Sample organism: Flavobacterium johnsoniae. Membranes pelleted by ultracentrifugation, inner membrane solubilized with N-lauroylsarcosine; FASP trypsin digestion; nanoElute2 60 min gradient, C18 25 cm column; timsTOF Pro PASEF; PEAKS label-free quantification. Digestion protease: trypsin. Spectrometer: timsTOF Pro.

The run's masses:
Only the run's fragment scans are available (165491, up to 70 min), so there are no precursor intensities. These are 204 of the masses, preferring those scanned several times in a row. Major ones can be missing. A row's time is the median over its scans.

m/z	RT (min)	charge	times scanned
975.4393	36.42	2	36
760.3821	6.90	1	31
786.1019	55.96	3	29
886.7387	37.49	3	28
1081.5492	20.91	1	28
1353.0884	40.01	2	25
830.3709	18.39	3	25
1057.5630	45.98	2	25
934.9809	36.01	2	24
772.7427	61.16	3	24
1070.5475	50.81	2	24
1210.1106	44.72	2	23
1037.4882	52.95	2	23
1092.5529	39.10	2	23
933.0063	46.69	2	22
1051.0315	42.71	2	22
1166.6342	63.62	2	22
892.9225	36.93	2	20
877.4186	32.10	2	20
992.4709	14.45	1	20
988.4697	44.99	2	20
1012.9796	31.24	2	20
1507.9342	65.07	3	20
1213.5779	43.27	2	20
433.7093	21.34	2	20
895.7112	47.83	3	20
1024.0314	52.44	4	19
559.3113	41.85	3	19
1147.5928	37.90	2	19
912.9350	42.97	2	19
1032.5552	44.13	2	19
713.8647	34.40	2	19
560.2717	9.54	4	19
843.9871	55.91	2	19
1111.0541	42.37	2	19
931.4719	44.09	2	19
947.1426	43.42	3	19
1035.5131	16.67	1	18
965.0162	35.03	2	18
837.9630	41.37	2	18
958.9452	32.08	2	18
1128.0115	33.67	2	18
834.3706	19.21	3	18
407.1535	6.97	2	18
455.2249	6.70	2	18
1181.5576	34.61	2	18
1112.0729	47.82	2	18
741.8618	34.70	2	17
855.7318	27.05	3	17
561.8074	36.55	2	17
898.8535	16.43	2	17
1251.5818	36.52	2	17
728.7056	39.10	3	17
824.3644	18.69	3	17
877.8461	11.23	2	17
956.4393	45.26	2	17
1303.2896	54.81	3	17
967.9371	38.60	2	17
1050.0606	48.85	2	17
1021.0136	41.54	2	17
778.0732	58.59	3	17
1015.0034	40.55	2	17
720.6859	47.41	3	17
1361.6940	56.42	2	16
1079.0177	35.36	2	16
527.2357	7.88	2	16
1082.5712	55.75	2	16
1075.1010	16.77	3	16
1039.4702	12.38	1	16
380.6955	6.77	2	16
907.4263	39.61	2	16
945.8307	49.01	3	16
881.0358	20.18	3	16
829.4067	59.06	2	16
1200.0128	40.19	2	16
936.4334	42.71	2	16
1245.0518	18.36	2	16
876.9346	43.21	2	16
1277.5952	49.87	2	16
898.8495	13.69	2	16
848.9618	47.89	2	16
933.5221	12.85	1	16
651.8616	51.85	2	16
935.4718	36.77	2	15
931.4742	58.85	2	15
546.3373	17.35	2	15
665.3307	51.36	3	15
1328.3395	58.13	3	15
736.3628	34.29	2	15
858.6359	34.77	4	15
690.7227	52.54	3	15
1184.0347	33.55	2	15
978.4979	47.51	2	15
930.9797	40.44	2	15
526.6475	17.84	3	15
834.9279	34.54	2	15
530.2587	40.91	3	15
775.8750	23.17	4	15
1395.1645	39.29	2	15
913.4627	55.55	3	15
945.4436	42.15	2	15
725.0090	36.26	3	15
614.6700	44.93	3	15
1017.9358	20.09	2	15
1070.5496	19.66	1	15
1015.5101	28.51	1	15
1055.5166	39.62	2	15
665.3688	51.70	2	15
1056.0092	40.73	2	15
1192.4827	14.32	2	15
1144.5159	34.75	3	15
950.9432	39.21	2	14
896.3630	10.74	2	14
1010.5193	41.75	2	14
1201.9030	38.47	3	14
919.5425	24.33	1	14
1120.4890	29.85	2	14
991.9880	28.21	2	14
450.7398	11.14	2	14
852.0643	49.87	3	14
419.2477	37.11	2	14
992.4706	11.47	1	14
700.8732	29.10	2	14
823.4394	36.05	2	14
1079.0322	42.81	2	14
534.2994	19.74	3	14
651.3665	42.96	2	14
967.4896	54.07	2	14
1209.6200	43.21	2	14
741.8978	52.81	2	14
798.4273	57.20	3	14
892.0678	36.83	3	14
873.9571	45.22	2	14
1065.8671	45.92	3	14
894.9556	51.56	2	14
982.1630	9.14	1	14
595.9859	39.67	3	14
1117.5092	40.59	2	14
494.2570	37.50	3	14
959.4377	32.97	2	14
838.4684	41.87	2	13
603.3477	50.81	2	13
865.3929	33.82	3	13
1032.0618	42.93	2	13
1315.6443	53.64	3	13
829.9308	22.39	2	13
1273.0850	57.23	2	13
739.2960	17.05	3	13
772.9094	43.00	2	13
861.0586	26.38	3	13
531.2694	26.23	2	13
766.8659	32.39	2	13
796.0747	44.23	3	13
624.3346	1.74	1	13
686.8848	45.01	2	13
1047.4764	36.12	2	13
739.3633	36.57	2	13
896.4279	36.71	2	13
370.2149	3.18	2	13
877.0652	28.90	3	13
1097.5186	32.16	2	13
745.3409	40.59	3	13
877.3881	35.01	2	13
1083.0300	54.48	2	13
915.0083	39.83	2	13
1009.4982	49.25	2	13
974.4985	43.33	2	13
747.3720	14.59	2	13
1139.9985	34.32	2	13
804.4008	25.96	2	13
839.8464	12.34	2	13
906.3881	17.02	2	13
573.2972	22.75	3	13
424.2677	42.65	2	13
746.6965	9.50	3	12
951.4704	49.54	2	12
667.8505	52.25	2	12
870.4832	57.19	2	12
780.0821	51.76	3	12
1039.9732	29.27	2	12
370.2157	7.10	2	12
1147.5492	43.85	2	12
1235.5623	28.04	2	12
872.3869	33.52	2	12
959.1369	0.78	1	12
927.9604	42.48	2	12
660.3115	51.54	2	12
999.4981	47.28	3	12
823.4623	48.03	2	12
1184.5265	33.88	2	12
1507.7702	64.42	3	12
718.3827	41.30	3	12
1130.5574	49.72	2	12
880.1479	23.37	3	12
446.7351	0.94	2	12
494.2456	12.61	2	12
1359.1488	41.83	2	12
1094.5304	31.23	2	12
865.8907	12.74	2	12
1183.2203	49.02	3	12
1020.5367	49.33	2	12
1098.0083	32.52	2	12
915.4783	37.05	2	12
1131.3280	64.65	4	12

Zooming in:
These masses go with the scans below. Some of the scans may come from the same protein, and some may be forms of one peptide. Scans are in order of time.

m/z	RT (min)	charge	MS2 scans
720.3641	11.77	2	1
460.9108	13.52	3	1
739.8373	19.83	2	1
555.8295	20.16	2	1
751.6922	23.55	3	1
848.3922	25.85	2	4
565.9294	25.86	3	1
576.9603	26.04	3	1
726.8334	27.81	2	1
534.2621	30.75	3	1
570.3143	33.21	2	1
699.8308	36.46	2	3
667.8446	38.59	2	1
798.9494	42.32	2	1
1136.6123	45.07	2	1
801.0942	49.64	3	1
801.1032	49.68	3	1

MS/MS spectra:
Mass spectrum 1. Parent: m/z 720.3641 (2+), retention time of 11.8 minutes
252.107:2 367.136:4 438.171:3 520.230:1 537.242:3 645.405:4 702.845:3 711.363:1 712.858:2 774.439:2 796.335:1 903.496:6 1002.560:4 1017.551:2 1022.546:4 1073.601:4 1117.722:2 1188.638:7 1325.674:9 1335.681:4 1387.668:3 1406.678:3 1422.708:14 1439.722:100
Interpretation: NHDAVEETQLKR (prob. 99%)
Fragment annotation: y5 at 645.41 | y6 +E at 774.44 | y7 +E at 903.50 | y8 +V at 1002.56 | y9 +A at 1073.60 | y10 +D at 1188.64 | y11 +H at 1325.67 | b2 +NH at 252.11 | b3 +D at 367.14 | b4 +A at 438.17 | b5 +V at 537.24 | parent-H2O 2+ at 711.36 | parent at 1439.72

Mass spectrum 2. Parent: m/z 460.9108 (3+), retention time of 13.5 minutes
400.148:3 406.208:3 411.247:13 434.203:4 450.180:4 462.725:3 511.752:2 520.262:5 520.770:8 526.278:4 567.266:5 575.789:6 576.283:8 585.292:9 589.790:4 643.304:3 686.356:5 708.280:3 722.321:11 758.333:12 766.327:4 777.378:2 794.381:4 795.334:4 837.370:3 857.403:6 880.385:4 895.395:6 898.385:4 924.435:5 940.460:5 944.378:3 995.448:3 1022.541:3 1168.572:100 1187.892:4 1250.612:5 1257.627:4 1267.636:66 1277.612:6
Interpretation: IVEVEERDHVR (prob. 99%)
Fragment annotation: y3 +HVR at 411.25 | y4 +D at 526.28 | y6 2+ +ER at 406.21 | y7 +E at 940.46 | y8 2+ +V at 520.26 | y9 +E at 1168.57 | y10 +V at 1267.64 | y6-NH3 at 794.38 | y8-NH3 2+ at 511.75 | y9-H2O 2+ at 575.79 | y9-NH3 2+ at 576.28 | y10-NH3 at 1250.61

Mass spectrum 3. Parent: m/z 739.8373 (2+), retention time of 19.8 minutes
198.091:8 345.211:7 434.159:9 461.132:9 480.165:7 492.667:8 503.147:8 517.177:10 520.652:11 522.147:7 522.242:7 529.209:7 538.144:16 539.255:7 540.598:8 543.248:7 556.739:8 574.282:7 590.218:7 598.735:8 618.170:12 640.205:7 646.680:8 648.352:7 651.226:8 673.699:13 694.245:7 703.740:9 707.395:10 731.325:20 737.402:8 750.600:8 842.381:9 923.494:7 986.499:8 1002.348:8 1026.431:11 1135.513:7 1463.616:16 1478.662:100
Interpretation: EFTNFHENDPTK (prob. 60%)
Fragment annotation: y3 +PTK at 345.21 | y5 +ND at 574.28 | parent-NH3 2+ at 731.33 | parent at 1478.66

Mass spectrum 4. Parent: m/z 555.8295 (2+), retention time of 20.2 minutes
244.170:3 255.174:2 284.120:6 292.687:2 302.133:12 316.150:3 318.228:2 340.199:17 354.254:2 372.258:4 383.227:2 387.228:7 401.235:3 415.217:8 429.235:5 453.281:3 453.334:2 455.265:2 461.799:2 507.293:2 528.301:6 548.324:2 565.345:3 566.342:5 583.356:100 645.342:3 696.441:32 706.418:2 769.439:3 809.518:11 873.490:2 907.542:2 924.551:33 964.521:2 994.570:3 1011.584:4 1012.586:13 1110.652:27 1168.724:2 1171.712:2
Interpretation: VSDLLPNKPK (prob. 99%)
Fragment annotation: y2 +PK at 244.17 | y3 +K at 372.26 | y5 +PN at 583.36 | y6 +L at 696.44 | y7 +L at 809.52 | y8 +D at 924.55 | y9 +S at 1011.58 | b3 +VSD at 302.13 | b4 +L at 415.22 | b5 +L at 528.30 | y9-NH3 at 994.57 | b3-H2O at 284.12 | parent at 1110.65 | int. SDL at 316.15 | int. PNK at 340.20 | int. SDLL at 429.24 | int. LPNK at 453.28

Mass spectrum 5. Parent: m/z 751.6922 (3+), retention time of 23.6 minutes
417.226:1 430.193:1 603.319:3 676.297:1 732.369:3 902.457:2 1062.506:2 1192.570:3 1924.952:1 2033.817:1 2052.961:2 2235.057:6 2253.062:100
Interpretation: NSEVKDKNFEC(+57.02)GIESVGNAR (prob. 90%)
Fragment annotation: y4 at 417.23 | y6 +SV at 603.32 | y7 +E at 732.37 | y9 +GI at 902.46 | b4 at 430.19 | b9 at 1062.51 | b11 2+ +EC(+57.02) at 676.30 | parent at 2253.06

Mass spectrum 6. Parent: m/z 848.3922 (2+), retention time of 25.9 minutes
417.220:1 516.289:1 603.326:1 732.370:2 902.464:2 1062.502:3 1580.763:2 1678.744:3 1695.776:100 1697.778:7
Relative to scan 5, the neutral mass is about 557.28 Da lighter. Recurring here: scan 5's y4, y6, y7 and y9.
Interpretation: DKNFEC(+57.02)GIESVGNAR (prob. 90%)
Fragment annotation: y4 at 417.22 | y5 +V at 516.29 | y6 +S at 603.33 | y7 +E at 732.37 | y9 +GI at 902.46 | y10 +C(+57.02) at 1062.50 | y14 at 1580.76 | parent at 1695.78

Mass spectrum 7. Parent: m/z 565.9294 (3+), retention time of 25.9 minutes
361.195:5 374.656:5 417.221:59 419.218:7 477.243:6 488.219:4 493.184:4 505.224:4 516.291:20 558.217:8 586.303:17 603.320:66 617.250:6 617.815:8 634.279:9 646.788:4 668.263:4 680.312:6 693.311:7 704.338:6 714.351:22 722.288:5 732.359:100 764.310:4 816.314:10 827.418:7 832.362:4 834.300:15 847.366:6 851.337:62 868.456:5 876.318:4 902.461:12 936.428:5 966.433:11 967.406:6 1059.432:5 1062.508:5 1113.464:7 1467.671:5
Same neutral mass as scan 6, in a different charge state and at about the same time. The peaks in common include scan 6's y4, y5, y6, y7, y9 and y10.
Interpretation: DKNFEC(+57.02)GIESVGNAR (prob. 99%)
Fragment annotation: y4 at 417.22 | y5 +V at 516.29 | y6 +S at 603.32 | y7 +E at 732.36 | y9 +GI at 902.46 | y10 +C(+57.02) at 1062.51 | b5 at 634.28 | b7 +C(+57.02)G at 851.34 | y6-NH3 at 586.30 | y7-H2O at 714.35 | b4-NH3 at 488.22 | b5-NH3 at 617.25 | b7-NH3 at 834.30

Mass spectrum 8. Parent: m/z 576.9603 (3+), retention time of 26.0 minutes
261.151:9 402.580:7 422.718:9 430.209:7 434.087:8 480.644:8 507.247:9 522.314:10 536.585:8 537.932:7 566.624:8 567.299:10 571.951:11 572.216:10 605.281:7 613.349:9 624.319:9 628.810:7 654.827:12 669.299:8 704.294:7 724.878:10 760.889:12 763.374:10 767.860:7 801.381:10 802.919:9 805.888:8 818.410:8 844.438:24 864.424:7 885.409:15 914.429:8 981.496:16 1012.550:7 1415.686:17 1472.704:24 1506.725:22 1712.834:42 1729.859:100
Interpretation: KQGWTFHGHEFLGGK (prob. 90%)
Fragment annotation: y3 +GGK at 261.15 | y8 at 844.44 | y8 2+ at 422.72 | y9 +H at 981.50 | y12 +WTF at 1415.69 | y13 +G at 1472.70 | b13 2+ at 763.37 | b11-H2O 2+ at 669.30

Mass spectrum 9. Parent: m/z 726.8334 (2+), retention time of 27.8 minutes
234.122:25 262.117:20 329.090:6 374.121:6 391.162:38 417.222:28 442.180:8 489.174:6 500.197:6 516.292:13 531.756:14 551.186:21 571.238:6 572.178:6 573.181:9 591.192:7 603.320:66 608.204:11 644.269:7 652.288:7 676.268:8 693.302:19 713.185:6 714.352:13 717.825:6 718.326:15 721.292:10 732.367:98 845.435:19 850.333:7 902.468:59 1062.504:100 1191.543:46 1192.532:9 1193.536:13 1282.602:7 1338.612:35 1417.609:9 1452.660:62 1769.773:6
Relative to scan 7, the neutral mass is about 243.11 Da lighter. Recurring here: that scan's y4, y5, y6, y7, y9 and y10. Moved by the same mass: scan 7's b5 to 391.16 (b3 here).
Interpretation: NFEC(+57.02)GIESVGNAR (prob. 99%)
Fragment annotation: y4 at 417.22 | y5 +V at 516.29 | y6 +S at 603.32 | y7 +E at 732.37 | y8 +I at 845.44 | y9 +G at 902.47 | y10 +C(+57.02) at 1062.50 | y10 2+ at 531.76 | y11 +E at 1191.54 | y12 +F at 1338.61 | b2 +NF at 262.12 | b3 +E at 391.16 | b4 +C(+57.02) at 551.19 | b5 +G at 608.20 | b6 +I at 721.29 | b7 +E at 850.33 | y7-H2O at 714.35 | b5-NH3 at 591.19 | a2 at 234.12 | a6 at 693.30 | parent-H2O 2+ at 717.83 | parent-NH3 2+ at 718.33 | parent at 1452.66

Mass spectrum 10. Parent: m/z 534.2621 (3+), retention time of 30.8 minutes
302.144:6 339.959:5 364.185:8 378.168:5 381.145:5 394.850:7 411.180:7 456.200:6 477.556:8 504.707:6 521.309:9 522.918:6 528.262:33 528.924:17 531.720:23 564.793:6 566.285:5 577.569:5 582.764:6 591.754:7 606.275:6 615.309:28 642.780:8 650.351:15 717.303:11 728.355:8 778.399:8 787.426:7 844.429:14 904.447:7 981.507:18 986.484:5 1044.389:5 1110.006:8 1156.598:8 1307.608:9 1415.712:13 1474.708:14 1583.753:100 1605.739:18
Relative to scan 8, this peptide measures about 128.09 Da lighter. The peaks in common include scan 8's y8, y9 and y12.
Interpretation: QGWTFHGHEFLGGK (prob. 99%)
Fragment annotation: y5 at 521.31 | y6 +E at 650.35 | y8 +GH at 844.43 | y9 +H at 981.51 | y10 2+ +F at 564.79 | y11 2+ +T at 615.31 | y12 +W at 1415.71 | y13-NH3 2+ at 728.36 | parent-H2O 3+ at 528.26

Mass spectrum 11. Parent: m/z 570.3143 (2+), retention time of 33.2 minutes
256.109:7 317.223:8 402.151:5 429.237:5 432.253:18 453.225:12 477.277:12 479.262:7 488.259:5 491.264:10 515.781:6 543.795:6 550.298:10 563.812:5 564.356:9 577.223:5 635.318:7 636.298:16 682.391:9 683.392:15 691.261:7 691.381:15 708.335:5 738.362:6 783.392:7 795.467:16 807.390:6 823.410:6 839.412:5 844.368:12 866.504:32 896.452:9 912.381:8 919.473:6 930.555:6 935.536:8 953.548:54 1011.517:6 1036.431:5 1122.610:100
Interpretation: WSALLHDIGK (prob. 99%)
Fragment annotation: y3 +IGK at 317.22 | y4 +D at 432.25 | y6 +LH at 682.39 | y7 +L at 795.47 | y8 +A at 866.50 | y9 +S at 953.55 | y9 2+ at 477.28 | b7 at 823.41 | y9-H2O at 935.54 | b2-H2O at 256.11 | b9-H2O 2+ at 488.26 | int. LLHD at 479.26

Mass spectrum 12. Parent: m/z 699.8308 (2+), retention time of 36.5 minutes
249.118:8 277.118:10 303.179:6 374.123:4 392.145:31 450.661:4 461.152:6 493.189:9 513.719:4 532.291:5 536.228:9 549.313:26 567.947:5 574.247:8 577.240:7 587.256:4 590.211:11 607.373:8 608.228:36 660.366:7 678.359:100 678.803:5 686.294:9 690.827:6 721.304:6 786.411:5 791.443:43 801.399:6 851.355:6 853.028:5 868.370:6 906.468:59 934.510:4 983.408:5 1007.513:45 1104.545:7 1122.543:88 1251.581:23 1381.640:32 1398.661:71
Interpretation: FEDTDIEFVGAR (prob. 99%)
Fragment annotation: y3 +GAR at 303.18 | y5 +FV at 549.31 | y6 +E at 678.36 | y7 +I at 791.44 | y8 +D at 906.47 | y9 +T at 1007.51 | y10 +D at 1122.54 | y11 +E at 1251.58 | b2 +FE at 277.12 | b3 +D at 392.15 | b4 +T at 493.19 | b5 +D at 608.23 | b6 +I at 721.30 | y5-NH3 at 532.29 | y10-H2O at 1104.55 | b5-H2O at 590.21 | parent-H2O 2+ at 690.83 | parent at 1398.66 | int. EDTD at 461.15

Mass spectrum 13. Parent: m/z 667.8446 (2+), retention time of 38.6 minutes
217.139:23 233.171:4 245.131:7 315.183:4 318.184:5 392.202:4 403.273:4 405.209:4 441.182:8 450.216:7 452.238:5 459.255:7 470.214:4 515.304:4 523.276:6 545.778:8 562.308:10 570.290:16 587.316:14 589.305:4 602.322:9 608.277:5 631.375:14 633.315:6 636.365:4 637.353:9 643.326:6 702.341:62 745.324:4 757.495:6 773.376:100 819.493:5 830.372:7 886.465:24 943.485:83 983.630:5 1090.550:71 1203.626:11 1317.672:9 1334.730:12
Interpretation: MLFGLADQGSAPK (prob. 99%)
Fragment annotation: y5 at 459.26 | y6 +Q at 587.32 | y7 +D at 702.34 | y8 +A at 773.38 | y9 +L at 886.47 | y10 +G at 943.49 | y11 +F at 1090.55 | y11 2+ at 545.78 | y12 +L at 1203.63 | y12 2+ at 602.32 | b2 +ML at 245.13 | b3 +F at 392.20 | b5 +GL at 562.31 | y6-NH3 at 570.29 | a2 at 217.14

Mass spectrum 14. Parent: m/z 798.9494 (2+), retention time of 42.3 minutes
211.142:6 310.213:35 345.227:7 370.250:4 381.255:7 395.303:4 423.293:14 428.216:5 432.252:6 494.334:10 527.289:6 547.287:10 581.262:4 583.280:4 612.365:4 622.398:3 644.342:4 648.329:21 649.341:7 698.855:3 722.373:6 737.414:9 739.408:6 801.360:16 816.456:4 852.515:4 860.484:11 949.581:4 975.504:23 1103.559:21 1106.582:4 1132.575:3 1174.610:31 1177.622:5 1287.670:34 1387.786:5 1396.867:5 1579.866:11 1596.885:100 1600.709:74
Interpretation: PIVLAQDIVTDSAVR (prob. 99%)
Fragment annotation: y3 +AVR at 345.23 | y4 +S at 432.25 | y5 +D at 547.29 | y6 +T at 648.33 | y8 +IV at 860.48 | y9 +D at 975.50 | y10 +Q at 1103.56 | y11 +A at 1174.61 | y12 +L at 1287.67 | y12 2+ at 644.34 | b2 +PI at 211.14 | b3 +V at 310.21 | b4 +L at 423.29 | b5 +A at 494.33 | b6 +Q at 622.40 | b7 +D at 737.41 | b9 +IV at 949.58 | a4 at 395.30 | parent at 1596.89 | int. LAQD at 428.22

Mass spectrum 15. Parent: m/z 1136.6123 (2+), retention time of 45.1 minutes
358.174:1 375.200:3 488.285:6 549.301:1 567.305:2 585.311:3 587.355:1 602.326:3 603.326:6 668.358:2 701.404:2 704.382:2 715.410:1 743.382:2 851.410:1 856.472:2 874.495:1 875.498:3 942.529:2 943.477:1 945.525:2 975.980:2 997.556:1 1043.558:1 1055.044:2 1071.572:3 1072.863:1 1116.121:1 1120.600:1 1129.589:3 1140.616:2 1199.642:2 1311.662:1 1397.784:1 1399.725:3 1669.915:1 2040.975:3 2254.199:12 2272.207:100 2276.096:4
Interpretation: TLTSTVTGIAQQENLLNINNK (prob. 99%)
Fragment annotation: y3 +NNK at 375.20 | y4 +I at 488.29 | y5 +N at 602.33 | y6 +L at 715.41 | y8 +NL at 942.53 | y9 +E at 1071.57 | y10 +Q at 1199.64 | y15 at 1669.92 | b6 at 603.33 | b7 +T at 704.38 | b9 +GI at 874.50 | b10 +A at 945.53 | y3-NH3 at 358.17 | b8-H2O at 743.38 | b9-H2O at 856.47 | parent at 2272.21

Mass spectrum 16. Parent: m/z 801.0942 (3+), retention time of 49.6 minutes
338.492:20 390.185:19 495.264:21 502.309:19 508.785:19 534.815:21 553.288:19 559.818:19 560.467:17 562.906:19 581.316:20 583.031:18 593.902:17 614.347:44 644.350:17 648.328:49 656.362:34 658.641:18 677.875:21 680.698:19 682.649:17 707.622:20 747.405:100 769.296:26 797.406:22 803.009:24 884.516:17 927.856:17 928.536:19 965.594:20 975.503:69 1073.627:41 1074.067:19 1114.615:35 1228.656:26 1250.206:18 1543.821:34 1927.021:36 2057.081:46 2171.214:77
Against scan 14, the neutral mass is about 804.38 Da heavier. Shared peaks include scan 14's y6, y9 and y12 2+.
Interpretation: MVIMSSRPIVLAQDIVTDSAVR (prob. 90%)
Fragment annotation: y6 at 648.33 | y7 +V at 747.41 | y9 +DI at 975.50 | y12 2+ +LAQ at 644.35 | y20 at 2171.21 | b10 at 1114.62 | b11 2+ +L at 614.35 | b19 at 2057.08

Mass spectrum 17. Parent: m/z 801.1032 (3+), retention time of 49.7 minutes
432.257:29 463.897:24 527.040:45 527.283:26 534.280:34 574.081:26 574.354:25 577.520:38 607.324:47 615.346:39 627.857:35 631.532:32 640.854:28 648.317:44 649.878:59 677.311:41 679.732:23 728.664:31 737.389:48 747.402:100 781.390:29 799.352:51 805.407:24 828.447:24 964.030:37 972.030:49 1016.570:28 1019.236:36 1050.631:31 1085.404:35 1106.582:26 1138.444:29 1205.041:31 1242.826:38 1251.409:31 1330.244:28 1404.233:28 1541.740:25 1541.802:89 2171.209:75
Interpretation: MVIMSSRPIVLAQDIVTDSAVR (prob. 90%)
Fragment annotation: y4 at 432.26 | y7 +VTD at 747.40 | y18 2+ at 964.03 | y20 +IM at 2171.21 | b7 at 805.41 | b12 2+ at 649.88 | b14 +QD at 1541.80 | b12-H2O 2+ at 640.85

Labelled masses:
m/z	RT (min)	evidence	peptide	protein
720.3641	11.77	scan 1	NHDAVEETQLKR	Amino acid permease-associated region (A5FF61)
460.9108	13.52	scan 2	IVEVEERDHVR	tRNA nucleotidyltransferase (CCA-adding enzyme) (A0A1M5JE57)
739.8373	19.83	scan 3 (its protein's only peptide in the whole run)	EFTNFHENDPTK (uncertain)	Glycosyl transferase family 2 (A5FL59), if the peptide is right (rests on one peptide)
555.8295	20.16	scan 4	VSDLLPNKPK	tRNA nucleotidyltransferase (CCA-adding enzyme) (A0A1M5JE57)
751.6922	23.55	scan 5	NSEVKDKNFEC(+57.02)GIESVGNAR	nuoA
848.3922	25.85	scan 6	DKNFEC(+57.02)GIESVGNAR	nuoA
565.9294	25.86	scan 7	DKNFEC(+57.02)GIESVGNAR	nuoA
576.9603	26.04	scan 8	KQGWTFHGHEFLGGK	tRNA nucleotidyltransferase (CCA-adding enzyme) (A0A1M5JE57)
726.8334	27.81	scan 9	NFEC(+57.02)GIESVGNAR	nuoA
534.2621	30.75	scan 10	QGWTFHGHEFLGGK	tRNA nucleotidyltransferase (CCA-adding enzyme) (A0A1M5JE57)
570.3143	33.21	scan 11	WSALLHDIGK	tRNA nucleotidyltransferase (CCA-adding enzyme) (A0A1M5JE57)
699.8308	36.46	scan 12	FEDTDIEFVGAR	tRNA nucleotidyltransferase (CCA-adding enzyme) (A0A1M5JE57)
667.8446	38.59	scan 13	MLFGLADQGSAPK	Amino acid permease-associated region (A5FF61)
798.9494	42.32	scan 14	PIVLAQDIVTDSAVR	tRNA nucleotidyltransferase (CCA-adding enzyme) (A0A1M5JE57)
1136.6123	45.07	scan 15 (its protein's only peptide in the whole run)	TLTSTVTGIAQQENLLNINNK	CubicO group peptidase, beta-lactamase class C family (A0A1M5JJ43) (rests on one peptide)
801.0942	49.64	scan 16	MVIMSSRPIVLAQDIVTDSAVR	tRNA nucleotidyltransferase (CCA-adding enzyme) (A0A1M5JE57)
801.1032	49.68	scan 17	MVIMSSRPIVLAQDIVTDSAVR	tRNA nucleotidyltransferase (CCA-adding enzyme) (A0A1M5JE57)

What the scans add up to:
- Scans 1 and 13: 2 peptides of Amino acid permease-associated region (Fjoh_3147, A5FF61). These scans cover residues 4-15 and 334-346 of its 474 residues.
- Scans 2, 4, 8, 10, 11, 12, 14, 16 and 17: 8 peptides of tRNA nucleotidyltransferase (CCA-adding enzyme) (SAMN05444388_102480, A0A1M5JE57). These scans cover residues 83-92, 106-117, 302-311, 320-334, 357-378 and 421-431 of its 495 residues.
- Scans 5, 6, 7 and 9: 3 peptides of NADH-quinone oxidoreductase subunit A (nuoA, A5FKJ0). These scans cover residues 37-56 of its 121 residues.